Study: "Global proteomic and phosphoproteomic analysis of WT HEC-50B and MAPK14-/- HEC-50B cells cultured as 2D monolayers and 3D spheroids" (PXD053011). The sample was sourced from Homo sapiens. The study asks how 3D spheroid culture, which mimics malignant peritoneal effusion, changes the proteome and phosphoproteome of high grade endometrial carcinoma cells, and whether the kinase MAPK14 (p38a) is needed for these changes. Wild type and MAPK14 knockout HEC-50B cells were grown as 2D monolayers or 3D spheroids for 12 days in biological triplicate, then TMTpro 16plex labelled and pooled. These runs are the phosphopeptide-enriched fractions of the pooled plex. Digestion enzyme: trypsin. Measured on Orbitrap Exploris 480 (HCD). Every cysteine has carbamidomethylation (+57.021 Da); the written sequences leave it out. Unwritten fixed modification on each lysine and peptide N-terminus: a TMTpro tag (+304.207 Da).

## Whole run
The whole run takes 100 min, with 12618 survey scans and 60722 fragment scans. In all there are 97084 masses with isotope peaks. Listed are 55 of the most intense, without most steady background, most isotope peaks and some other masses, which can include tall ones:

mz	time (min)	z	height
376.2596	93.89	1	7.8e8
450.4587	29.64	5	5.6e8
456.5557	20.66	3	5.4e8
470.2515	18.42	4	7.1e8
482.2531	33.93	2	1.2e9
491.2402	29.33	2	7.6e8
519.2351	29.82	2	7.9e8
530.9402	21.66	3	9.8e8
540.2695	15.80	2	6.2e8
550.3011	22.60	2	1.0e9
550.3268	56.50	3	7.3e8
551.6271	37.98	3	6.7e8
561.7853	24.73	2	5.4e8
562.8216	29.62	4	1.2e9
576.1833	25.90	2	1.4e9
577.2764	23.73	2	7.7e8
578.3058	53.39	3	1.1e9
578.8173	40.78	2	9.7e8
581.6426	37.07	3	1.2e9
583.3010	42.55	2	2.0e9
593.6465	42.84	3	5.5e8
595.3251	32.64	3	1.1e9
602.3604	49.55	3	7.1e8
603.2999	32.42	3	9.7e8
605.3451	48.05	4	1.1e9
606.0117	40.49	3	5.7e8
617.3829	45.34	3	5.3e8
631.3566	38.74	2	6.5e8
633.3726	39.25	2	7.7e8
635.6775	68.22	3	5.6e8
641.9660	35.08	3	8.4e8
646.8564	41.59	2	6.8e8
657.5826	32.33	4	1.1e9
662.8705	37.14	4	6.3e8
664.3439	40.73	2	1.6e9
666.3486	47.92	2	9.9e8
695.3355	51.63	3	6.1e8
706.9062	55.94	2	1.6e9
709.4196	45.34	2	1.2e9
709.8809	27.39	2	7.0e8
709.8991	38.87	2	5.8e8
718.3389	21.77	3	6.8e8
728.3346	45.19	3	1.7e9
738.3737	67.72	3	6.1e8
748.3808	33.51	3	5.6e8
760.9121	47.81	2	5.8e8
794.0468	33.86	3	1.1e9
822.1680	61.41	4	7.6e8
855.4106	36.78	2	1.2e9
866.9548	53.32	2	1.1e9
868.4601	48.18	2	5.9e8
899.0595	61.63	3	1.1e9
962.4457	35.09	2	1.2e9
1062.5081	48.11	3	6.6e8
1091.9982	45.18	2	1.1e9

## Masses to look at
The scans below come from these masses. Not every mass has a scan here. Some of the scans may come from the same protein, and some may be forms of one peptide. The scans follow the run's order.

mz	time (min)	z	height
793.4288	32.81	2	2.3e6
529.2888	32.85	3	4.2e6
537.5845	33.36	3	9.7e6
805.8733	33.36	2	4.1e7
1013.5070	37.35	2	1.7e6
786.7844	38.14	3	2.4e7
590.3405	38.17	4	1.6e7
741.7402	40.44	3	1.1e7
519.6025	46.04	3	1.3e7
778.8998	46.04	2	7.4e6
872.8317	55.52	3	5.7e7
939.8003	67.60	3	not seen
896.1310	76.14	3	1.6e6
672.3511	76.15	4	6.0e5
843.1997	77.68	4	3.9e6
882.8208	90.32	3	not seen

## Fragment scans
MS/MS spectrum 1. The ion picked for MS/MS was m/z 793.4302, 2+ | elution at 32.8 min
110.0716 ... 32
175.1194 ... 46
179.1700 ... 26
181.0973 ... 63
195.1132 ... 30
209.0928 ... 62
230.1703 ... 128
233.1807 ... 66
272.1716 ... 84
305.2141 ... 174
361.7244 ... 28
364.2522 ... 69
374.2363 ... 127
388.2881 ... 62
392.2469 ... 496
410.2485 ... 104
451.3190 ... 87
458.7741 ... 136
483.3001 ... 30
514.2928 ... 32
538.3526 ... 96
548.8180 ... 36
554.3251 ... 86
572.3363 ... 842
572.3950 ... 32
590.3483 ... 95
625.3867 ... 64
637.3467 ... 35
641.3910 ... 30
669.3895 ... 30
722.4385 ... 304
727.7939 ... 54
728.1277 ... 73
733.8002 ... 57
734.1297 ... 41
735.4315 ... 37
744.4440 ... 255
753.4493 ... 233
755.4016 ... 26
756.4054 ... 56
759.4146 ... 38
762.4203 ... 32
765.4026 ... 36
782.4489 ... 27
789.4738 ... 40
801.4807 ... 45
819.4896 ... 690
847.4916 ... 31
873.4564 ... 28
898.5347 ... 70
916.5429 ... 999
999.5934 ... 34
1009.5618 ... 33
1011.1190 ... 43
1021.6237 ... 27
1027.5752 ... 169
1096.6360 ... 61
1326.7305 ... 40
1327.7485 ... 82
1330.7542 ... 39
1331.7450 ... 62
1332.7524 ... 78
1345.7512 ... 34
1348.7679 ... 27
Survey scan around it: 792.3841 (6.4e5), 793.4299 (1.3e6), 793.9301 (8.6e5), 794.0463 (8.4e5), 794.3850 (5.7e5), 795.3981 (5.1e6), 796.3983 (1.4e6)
Matched peaks: y1 451.3190; y2 538.3526; y3 625.3867; y4 722.4385; y4²⁺ 361.7244; y5 819.4896; y5²⁺ 410.2485; y6 916.5429; y6²⁺ 458.7741; b1 392.2469; y5-H2O 801.4807; y6-H2O 898.5347; y8-H3PO4 1096.6360; y8-H3PO4²⁺ 548.8180; b3-H3PO4 572.3363; b4-H3PO4 669.3895; a1 364.2522; parent-H3PO4²⁺ 744.4440; internal PP 195.1132; cleaved tag 305.2141
Best hit: SPT[Phospho]PPPSSK (confidence 0.99)
From: Transcription factor SPT20 homolog (SUPT20H, Q8NEM7)

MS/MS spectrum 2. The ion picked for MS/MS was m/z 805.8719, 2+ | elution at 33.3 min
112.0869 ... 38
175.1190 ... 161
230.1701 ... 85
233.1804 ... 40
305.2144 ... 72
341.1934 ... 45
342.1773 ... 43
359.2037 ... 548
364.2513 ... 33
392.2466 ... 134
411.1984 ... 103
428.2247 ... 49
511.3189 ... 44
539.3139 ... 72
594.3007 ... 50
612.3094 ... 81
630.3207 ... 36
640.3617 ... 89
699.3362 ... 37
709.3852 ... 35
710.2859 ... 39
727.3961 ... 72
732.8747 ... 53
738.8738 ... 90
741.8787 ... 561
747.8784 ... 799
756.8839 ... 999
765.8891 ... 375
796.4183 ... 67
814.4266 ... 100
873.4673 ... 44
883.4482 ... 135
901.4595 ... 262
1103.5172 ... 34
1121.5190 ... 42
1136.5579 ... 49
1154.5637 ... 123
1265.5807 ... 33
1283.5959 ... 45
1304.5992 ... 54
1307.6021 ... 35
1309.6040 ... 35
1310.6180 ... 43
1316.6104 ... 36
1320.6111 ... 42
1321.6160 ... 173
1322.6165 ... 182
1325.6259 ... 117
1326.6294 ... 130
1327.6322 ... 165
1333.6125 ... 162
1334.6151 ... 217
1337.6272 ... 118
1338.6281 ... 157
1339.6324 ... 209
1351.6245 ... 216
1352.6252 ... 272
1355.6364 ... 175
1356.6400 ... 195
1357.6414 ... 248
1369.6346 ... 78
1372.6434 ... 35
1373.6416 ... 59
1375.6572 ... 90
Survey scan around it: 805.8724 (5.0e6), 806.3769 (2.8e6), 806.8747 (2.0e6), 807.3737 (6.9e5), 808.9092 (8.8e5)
Matched peaks: y1 175.1190; y3 359.2037; y6 710.2859; b1 392.2466; b2 539.3139; b3 640.3617; b4 727.3961; b5 814.4266; b6 901.4595; y3-H2O 341.1934; y3-NH3 342.1773; y4-H3PO4 428.2247; y6-H3PO4 612.3094; y7-H3PO4 699.3362; y11-H3PO4 1121.5190; b4-H2O 709.3852; b5-H2O 796.4183; b6-H2O 883.4482; b9-H3PO4 1154.5637; a1 364.2513; a2 511.3189; a6 873.4673; parent-H3PO4²⁺ 756.8839; Imm-R-NH3 112.0869; cleaved tag 305.2144
Best hit: SFTSSSPSS[Phospho]PSR (confidence 0.98)
From: Sorbin and SH3 domain-containing protein 2 (SORBS2, O94875)

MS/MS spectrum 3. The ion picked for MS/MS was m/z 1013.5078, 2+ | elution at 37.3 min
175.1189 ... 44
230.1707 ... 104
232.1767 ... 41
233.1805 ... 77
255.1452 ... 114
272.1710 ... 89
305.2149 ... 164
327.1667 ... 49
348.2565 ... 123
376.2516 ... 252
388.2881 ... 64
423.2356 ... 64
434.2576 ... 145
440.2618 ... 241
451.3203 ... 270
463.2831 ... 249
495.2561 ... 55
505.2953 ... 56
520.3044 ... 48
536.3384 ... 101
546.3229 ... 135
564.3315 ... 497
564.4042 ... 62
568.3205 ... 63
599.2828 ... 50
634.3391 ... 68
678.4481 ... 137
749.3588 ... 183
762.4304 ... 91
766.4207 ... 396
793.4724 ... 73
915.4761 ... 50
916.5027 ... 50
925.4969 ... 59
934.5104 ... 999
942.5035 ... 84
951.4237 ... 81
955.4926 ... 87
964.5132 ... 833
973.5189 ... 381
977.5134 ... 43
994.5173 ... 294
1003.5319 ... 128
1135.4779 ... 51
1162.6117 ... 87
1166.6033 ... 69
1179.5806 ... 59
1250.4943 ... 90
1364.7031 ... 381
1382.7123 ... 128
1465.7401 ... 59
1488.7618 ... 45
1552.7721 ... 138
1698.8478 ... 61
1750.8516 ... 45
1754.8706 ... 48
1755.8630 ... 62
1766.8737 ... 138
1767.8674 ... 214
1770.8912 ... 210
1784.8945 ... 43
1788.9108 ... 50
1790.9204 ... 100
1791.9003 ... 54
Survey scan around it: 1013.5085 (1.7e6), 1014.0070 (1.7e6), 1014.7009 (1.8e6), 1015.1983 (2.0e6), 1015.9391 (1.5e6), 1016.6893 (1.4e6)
Matched peaks: y1 175.1189; y2 272.1710; y4 440.2618; y5 568.3205; y7 766.4207; y9 934.5104; b1 376.2516; b2 463.2831; b3 564.3315; b5 762.4304; b6 925.4969; y2-NH3 255.1452; y4-NH3 423.2356; y9-H2O 916.5027; y10-H3PO4 1003.5319; y11-H3PO4 1166.6033; y13-H3PO4 1364.7031; y14-H3PO4 1465.7401; y15-H3PO4 1552.7721; b3-H2O 546.3229; b7-H3PO4 994.5173; b9-H3PO4 1162.6117; b12-H3PO4 1488.7618; a1 348.2565; a3 536.3384; parent-H3PO4²⁺ 964.5132; internal PTQ 327.1667; internal PAPTQ 495.2561; cleaved tag 305.2149
Best hit: ASTPTYS[Phospho]PAPTQPAPR (confidence 0.99)
From: Coiled-coil and C2 domain-containing protein 1A (CC2D1A, Q6P1N0)

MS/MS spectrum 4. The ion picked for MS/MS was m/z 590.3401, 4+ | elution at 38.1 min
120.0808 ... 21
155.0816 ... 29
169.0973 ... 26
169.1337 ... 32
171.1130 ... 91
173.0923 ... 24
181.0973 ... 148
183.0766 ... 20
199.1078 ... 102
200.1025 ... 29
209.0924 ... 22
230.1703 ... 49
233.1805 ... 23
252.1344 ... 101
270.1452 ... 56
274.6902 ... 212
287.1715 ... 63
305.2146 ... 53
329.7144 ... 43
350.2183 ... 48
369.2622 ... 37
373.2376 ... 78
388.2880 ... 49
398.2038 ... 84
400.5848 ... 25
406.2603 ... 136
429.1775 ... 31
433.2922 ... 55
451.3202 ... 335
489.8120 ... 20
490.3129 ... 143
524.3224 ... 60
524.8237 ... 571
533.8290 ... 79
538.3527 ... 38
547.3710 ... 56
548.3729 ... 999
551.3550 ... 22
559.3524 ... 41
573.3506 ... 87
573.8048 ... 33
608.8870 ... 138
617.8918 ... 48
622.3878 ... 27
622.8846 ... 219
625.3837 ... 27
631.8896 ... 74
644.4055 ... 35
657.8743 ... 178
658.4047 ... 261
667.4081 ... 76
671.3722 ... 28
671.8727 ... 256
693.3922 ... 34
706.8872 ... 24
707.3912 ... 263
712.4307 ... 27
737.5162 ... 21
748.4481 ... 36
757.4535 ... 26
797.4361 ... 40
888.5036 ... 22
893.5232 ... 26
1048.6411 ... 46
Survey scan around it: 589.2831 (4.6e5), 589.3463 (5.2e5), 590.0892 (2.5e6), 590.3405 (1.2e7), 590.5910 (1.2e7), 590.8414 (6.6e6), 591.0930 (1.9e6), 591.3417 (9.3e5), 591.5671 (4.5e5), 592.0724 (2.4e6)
Matched peaks: y1 451.3202; y2 548.3729; y2²⁺ 274.6902; b1 737.5162; b1²⁺ 369.2622; b2²⁺ 433.2922; b3²⁺ 490.3129; b6²⁺ 671.8727; b7²⁺ 707.3912; b4-H3PO4 1048.6411; b4-H3PO4²⁺ 524.8237; b5-H3PO4²⁺ 573.3506; b6-H3PO4²⁺ 622.8846; b7-H3PO4²⁺ 658.4047; b9-H3PO4²⁺ 757.4535; b9-H2O²⁺ 797.4361; internal TA-H2O 155.0816; internal AP 169.0973; internal VA 171.1130; internal TA 173.0923; internal PT-H2O 181.0973; internal PT 199.1078; internal AQ 200.1025; internal APT-H2O 252.1344; internal APT 270.1452; internal PTAQ 398.2038; cleaved tag 305.2146
Best hit: KQNS[Phospho]PVAPTAQPK (confidence 0.99)
From: Coiled-coil and C2 domain-containing protein 1A (CC2D1A, Q6P1N0)

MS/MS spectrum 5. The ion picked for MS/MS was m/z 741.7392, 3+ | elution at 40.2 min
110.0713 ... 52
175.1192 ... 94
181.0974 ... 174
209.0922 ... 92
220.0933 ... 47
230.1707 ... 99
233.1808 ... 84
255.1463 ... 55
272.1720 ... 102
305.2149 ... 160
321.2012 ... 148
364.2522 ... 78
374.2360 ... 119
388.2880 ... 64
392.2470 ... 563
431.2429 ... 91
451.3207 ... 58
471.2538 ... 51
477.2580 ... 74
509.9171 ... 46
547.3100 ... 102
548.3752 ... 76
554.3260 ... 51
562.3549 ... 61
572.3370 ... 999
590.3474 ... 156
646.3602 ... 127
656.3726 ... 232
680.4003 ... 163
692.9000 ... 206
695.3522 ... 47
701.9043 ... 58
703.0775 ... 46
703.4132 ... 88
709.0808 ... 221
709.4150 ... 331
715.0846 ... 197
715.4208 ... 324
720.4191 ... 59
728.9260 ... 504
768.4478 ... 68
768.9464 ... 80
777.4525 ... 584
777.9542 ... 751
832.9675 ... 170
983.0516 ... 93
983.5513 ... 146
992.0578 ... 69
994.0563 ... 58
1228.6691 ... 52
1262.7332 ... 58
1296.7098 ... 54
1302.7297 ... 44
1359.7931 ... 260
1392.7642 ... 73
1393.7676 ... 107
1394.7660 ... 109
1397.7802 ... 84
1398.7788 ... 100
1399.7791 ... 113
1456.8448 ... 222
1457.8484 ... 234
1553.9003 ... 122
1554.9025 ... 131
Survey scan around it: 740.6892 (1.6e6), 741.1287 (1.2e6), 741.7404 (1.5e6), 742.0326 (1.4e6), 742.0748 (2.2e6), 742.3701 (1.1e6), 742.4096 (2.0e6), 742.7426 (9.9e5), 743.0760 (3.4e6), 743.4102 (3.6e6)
Relative to scan 1, the neutral mass is about 637.35 Da heavier. The peaks in common include scan 1's b1. Moved by the same mass, divided by the ion's charge: scan 1's y3 to 1262.7332 (y9 here), y4 to 1359.7931 (y10 here), y4²⁺ to 680.4003 (y10²⁺ here), y5 to 1456.8448 (y11 here), y5²⁺ to 728.9260 (y11²⁺ here).
Matched peaks: y1 175.1192; y2 272.1720; y6 656.3726; y9 1262.7332; y10 1359.7931; y10²⁺ 680.4003; y11 1456.8448; y11²⁺ 728.9260; y12 1553.9003; y12²⁺ 777.4525; b1 392.2470; y2-NH3 255.1463; y11-NH3²⁺ 720.4191; y12-H2O²⁺ 768.4478; y12-NH3²⁺ 768.9464; b3-H3PO4 572.3370; a1 364.2522; parent-H3PO4³⁺ 709.0808; cleaved tag 305.2149; parent-H3PO4³⁺+i 709.4150; y12²⁺+i 777.9542; y11+i 1457.8484; y12+i 1554.9025
Best hit: SPT[Phospho]PPPSSKPSSIPR (confidence 0.98)
From: Transcription factor SPT20 homolog (SUPT20H, Q8NEM7)

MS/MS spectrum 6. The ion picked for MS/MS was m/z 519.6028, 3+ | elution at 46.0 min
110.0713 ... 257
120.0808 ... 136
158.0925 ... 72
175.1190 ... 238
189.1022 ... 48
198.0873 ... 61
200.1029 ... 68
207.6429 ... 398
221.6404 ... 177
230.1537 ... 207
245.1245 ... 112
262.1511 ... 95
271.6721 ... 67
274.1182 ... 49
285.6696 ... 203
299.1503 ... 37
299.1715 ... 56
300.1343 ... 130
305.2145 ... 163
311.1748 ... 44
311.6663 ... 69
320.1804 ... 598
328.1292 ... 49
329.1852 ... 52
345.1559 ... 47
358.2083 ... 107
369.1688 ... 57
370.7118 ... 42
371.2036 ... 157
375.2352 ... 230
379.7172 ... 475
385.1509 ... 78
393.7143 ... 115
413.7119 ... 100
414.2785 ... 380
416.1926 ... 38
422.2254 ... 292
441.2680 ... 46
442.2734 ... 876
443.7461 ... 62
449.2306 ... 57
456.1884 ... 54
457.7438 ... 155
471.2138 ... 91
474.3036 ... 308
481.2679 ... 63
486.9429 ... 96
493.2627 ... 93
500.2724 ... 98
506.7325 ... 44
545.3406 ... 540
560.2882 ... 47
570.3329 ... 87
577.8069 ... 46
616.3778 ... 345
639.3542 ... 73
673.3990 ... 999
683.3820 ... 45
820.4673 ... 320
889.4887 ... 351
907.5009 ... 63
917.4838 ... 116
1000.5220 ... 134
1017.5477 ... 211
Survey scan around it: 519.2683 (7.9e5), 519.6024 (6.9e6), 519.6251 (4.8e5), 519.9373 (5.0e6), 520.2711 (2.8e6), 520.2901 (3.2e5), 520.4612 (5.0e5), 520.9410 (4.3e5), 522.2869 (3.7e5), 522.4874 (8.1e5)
Matched peaks: y1 175.1190; y2 262.1511; y3 375.2352; y4 474.3036; y5 545.3406; y6 616.3778; y7 673.3990; y8 820.4673; b1 442.2734; b1²⁺ 221.6404; b2 570.3329; b2²⁺ 285.6696; b3²⁺ 369.1688; b5²⁺ 471.2138; b6²⁺ 506.7325; y1-NH3 158.0925; y2-NH3 245.1245; y3-NH3 358.2083; y9-H3PO4 889.4887; y10-H3PO4 1017.5477; b3-H3PO4 639.3542; b3-H3PO4²⁺ 320.1804; b4-H3PO4²⁺ 393.7143; b5-H3PO4²⁺ 422.2254; b6-H3PO4²⁺ 457.7438; b7-H3PO4²⁺ 493.2627; a1 414.2785; parent-H3PO4³⁺ 486.9429; internal GAA 200.1029; internal GAAV 299.1715; Imm-H 110.0713; Imm-F 120.0808; cleaved tag 305.2145
Best hit: HQS[Phospho]FGAAVLSR (confidence 0.99)
From: Rho guanine nucleotide exchange factor 16 (ARHGEF16, Q5VV41)

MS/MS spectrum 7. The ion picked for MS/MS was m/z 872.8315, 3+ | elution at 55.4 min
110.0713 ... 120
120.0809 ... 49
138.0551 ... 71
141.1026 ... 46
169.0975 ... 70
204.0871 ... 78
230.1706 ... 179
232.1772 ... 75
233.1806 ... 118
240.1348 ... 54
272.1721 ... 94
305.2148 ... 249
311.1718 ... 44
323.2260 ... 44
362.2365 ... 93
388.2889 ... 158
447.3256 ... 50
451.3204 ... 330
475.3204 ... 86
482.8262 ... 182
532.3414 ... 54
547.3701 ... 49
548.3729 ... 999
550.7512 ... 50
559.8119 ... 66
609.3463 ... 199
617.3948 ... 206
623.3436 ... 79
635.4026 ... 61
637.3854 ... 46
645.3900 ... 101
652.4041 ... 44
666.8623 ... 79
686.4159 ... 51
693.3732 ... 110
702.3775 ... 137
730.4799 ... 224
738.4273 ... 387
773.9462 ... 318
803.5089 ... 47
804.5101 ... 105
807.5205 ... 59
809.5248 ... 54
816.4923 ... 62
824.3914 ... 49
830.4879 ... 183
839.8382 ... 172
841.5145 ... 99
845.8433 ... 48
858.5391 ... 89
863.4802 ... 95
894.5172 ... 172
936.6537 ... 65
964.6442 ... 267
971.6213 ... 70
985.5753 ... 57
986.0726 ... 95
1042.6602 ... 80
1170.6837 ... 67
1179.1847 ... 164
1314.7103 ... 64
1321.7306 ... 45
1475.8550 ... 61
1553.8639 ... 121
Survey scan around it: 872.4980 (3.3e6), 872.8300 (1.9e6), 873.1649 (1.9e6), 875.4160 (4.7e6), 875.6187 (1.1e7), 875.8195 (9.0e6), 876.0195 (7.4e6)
Matched peaks: y1 451.3204; y2 548.3729; b1 362.2365; b2 475.3204; b3 532.3414; b4 964.6442; b4²⁺ 482.8262; b8²⁺ 652.4041; b10 1475.8550; b10²⁺ 738.4273; b11²⁺ 773.9462; b12²⁺ 830.4879; b13²⁺ 894.5172; y3-H3PO4 617.3948; y4-H3PO4 730.4799; y5-H3PO4 858.5391; y6-H3PO4 971.6213; y7-H3PO4 1042.6602; y13-H3PO4 1553.8639; b15-H3PO4²⁺ 985.5753; a2 447.3256; a4 936.6537; parent-H3PO4³⁺ 839.8382; cleaved tag 305.2148; b15-H3PO4²⁺+i 986.0726
Best hit: GLGKPGGQGDAIQLS[Phospho]PK picked at isotope +1 (confidence 0.99)
From: Rho guanine nucleotide exchange factor 16 (ARHGEF16, Q5VV41)

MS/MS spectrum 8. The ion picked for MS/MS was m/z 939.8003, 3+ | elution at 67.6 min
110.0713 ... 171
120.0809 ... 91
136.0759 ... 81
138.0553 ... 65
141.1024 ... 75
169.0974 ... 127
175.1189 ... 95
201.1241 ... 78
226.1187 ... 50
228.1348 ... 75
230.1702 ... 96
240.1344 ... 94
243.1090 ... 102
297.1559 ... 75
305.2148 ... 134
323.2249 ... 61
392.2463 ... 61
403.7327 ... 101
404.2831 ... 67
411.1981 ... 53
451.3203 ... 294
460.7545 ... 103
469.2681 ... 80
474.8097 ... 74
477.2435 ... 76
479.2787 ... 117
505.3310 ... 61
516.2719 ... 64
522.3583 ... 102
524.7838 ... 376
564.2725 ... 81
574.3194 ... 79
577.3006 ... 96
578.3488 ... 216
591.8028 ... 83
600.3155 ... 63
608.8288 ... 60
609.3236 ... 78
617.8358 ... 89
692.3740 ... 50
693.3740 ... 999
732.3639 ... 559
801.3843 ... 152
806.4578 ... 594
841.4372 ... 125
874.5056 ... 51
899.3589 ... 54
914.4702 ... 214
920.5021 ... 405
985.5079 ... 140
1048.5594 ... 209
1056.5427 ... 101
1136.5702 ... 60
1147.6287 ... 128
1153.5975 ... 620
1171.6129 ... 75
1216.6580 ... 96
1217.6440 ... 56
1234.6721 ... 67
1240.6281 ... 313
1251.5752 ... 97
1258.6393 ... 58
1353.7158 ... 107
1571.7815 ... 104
Matched peaks: y1 175.1189; y4 477.2435; y5 564.2725; y7 732.3639; y8 899.3589; y12 1251.5752; b1 392.2463; b2 479.2787; b3 578.3488; b4 693.3740; b5 806.4578; b6 920.5021; b7 1048.5594; b8 1147.6287; y8-H3PO4 801.3843; y9-H3PO4 914.4702; y10-H3PO4 985.5079; y11-H3PO4 1056.5427; y12-H3PO4 1153.5975; y12-H3PO4²⁺ 577.3006; y13-H3PO4 1240.6281; y14-H3PO4 1353.7158; y16-H3PO4 1571.7815; b9-H2O 1216.6580; b9-NH3 1217.6440; internal PA-CO 141.1024; internal PA 169.0974; internal LS 201.1241; internal LN 228.1348; internal PAA 240.1344; internal NQ 243.1090; cleaved tag 305.2148
Best hit: SSVDLNQVSMLSPAALS[Phospho]PASSSQR picked at isotope +1 (confidence 0.99)
From: Transcription factor SPT20 homolog (SUPT20H, Q8NEM7)

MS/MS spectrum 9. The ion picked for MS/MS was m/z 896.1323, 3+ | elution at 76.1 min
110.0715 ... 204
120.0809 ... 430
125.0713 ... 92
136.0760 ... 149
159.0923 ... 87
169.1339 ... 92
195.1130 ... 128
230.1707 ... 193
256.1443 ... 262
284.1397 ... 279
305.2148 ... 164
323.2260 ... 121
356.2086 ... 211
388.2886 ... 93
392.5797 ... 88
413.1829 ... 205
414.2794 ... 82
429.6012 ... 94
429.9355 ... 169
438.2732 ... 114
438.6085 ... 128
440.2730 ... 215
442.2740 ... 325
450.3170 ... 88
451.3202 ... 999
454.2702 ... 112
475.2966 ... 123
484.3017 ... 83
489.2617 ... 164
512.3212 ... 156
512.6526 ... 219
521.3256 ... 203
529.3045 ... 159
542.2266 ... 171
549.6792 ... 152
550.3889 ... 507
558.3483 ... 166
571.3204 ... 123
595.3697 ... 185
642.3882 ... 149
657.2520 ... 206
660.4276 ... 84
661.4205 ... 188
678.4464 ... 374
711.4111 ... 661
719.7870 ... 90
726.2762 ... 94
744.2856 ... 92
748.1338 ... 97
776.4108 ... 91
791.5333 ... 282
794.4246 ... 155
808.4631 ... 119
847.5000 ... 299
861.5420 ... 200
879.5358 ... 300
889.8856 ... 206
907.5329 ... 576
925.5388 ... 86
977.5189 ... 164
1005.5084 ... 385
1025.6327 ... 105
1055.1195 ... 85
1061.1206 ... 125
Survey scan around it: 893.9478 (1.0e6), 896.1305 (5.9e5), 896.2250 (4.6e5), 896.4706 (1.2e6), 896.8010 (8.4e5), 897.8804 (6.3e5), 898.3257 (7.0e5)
Matched peaks: y1 451.3202; y2 550.3889; y3 678.4464; y4 791.5333; y6 1025.6327; b1 442.2740; b2 529.3045; b3 642.3882; b6 1005.5084; y3-NH3 661.4205; b4-H3PO4 711.4111; b4-H3PO4²⁺ 356.2086; b5-H3PO4 808.4631; b6-H3PO4 907.5329; b6-H3PO4²⁺ 454.2702; a1 414.2794; a6 977.5189; internal PW-CO 256.1443; internal PW 284.1397; internal PWE 413.1829; internal PWEE 542.2266; internal PWEED 657.2520; internal PWEEDS 744.2856; Imm-H 110.0715; Imm-F 120.0809; Imm-W 159.0923; cleaved tag 305.2148
Best hit: HSLS[Phospho]PVPWEEDSFLQVK (confidence 0.99)
From: Zinc finger and SCAN domain-containing protein 22 (ZSCAN22, P10073)

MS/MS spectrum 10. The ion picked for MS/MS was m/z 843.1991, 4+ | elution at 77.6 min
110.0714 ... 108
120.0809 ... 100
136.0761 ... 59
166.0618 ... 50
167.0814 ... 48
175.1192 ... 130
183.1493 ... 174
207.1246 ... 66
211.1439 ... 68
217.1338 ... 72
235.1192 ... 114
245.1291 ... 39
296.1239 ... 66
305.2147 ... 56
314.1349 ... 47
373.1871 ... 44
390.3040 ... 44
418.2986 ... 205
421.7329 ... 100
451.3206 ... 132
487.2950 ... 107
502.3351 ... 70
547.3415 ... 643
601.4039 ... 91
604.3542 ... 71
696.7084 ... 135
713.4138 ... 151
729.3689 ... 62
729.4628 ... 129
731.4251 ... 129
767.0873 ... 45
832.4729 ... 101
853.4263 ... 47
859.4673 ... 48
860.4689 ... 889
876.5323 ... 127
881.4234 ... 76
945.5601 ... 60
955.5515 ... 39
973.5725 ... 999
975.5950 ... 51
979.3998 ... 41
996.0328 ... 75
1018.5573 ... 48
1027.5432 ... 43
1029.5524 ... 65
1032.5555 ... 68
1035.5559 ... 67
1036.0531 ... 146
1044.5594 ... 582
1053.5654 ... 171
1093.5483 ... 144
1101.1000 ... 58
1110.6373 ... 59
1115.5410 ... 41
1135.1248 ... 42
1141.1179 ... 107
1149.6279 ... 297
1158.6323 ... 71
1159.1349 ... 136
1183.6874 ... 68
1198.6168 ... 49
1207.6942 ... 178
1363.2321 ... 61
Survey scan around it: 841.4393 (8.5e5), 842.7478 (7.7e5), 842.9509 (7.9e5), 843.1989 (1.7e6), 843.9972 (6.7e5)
Matched peaks: y1 175.1192; y4 502.3351; y5 601.4039; y6 729.4628; y7 876.5323; y8²⁺ 487.2950; y9 1110.6373; y10 1207.6942; y10²⁺ 604.3542; y20²⁺ 1093.5483; y20³⁺ 729.3689; b1 418.2986; b2 547.3415; b4 731.4251; b5 860.4689; b8 1183.6874; y19-H3PO4²⁺ 996.0328; y20-H3PO4²⁺ 1044.5594; y21-H3PO4²⁺ 1101.1000; b4-H2O 713.4138; b6-H2O 955.5515; b18-H3PO4²⁺ 1032.5555; a1 390.3040; a5 832.4729; internal LP-CO 183.1493; internal PH-CO 207.1246; internal LP 211.1439; internal PF-CO 217.1338; internal PH 235.1192; internal PF 245.1291; internal EPS-H2O 296.1239; internal EPS 314.1349; internal PFQ 373.1871; Imm-H 110.0714; Imm-F 120.0809; cleaved tag 305.2147
Best hit: IEPSELPLPGGGNRS[Phospho]SSVPHPFQVTLLR picked at isotope +1 (confidence 0.35); alternatively IEPSELPLPGGGNRSS[Phospho]SVPHPFQVTLLR picked at isotope +1 (confidence 0.35); alternatively IEPSELPLPGGGNRSSS[Phospho]VPHPFQVTLLR picked at isotope +1 (confidence 0.25)
Same sequence; the site is what is uncertain.
From: Rho guanine nucleotide exchange factor 16 (ARHGEF16, Q5VV41)

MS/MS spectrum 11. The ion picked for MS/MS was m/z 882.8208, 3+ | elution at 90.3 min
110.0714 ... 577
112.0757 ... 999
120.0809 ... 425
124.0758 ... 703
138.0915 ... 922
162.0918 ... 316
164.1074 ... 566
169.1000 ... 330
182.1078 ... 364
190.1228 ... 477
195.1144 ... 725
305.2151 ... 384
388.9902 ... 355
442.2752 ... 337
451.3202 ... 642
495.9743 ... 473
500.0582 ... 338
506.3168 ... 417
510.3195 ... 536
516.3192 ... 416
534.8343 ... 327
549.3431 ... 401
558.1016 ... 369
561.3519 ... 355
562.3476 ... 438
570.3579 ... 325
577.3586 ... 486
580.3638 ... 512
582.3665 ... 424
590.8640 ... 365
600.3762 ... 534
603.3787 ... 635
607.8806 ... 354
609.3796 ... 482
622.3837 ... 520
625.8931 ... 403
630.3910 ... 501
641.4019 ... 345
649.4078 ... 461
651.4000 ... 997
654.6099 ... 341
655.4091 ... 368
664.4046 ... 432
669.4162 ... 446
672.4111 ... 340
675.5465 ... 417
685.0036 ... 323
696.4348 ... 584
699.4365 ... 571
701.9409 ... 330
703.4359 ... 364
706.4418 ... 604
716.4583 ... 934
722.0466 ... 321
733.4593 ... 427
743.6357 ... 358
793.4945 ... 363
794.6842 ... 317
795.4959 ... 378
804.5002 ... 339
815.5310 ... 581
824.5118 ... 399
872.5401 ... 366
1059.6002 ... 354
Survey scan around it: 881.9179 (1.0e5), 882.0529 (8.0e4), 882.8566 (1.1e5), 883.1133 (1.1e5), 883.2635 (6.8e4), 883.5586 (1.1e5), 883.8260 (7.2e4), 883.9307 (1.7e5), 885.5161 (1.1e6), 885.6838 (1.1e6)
Matched peaks: y1 451.3202; y2 580.3638; y3 651.4000; b3 603.3787; b4 716.4583; b5 815.5310; b7 1059.6002; y2-H2O 562.3476; b4-NH3 699.4365; Imm-H 110.0714; cleaved tag 305.2151
Best hit: AQVLVEDISDILEEHAEK (confidence 0.90)
From: Rho guanine nucleotide exchange factor 16 (ARHGEF16, Q5VV41)

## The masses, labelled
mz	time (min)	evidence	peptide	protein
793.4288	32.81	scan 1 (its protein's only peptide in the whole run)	SPT[Phospho]PPPSSK	SUPT20H (rests on one peptide)
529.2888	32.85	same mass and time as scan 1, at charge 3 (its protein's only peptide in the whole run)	SPT[Phospho]PPPSSK	SUPT20H (rests on one peptide)
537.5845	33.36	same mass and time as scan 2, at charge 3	SFTSSSPSS[Phospho]PSR	SORBS2
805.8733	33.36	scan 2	SFTSSSPSS[Phospho]PSR	SORBS2
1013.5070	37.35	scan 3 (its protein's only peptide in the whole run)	ASTPTYS[Phospho]PAPTQPAPR	CC2D1A (rests on one peptide)
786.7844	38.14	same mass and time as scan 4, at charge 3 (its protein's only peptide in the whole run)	KQNS[Phospho]PVAPTAQPK	CC2D1A (rests on one peptide)
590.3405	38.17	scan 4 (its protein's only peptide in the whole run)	KQNS[Phospho]PVAPTAQPK	CC2D1A (rests on one peptide)
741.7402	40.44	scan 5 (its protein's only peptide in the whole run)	SPT[Phospho]PPPSSKPSSIPR	SUPT20H (rests on one peptide)
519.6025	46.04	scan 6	HQS[Phospho]FGAAVLSR	ARHGEF16
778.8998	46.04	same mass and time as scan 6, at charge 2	HQS[Phospho]FGAAVLSR	ARHGEF16
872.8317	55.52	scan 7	GLGKPGGQGDAIQLS[Phospho]PK picked at isotope +1	ARHGEF16
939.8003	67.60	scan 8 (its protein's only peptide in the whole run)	SSVDLNQVSMLSPAALS[Phospho]PASSSQR picked at isotope +1	SUPT20H (rests on one peptide)
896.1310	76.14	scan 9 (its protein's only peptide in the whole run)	HSLS[Phospho]PVPWEEDSFLQVK	ZSCAN22 (rests on one peptide)
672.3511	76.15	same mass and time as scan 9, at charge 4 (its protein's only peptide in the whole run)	HSLS[Phospho]PVPWEEDSFLQVK	ZSCAN22 (rests on one peptide)
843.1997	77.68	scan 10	IEPSELPLPGGGNRS[Phospho]SSVPHPFQVTLLR picked at isotope +1 (site uncertain)	ARHGEF16
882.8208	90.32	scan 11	AQVLVEDISDILEEHAEK	ARHGEF16

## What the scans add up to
- Scans 1, 5 and 8: 3 peptides of Transcription factor SPT20 homolog (SUPT20H, Q8NEM7). These scans cover residues 492-506 and 508-531 of its 779 residues.
- Scans 3 and 4: 2 peptides of Coiled-coil and C2 domain-containing protein 1A (CC2D1A, Q6P1N0). These scans cover residues 202-217 and 452-464 of its 951 residues.
- Scans 6, 7, 10 and 11: 4 peptides of Rho guanine nucleotide exchange factor 16 (ARHGEF16, Q5VV41). These scans cover residues 105-115, 160-176, 352-369 and 562-589 of its 709 residues.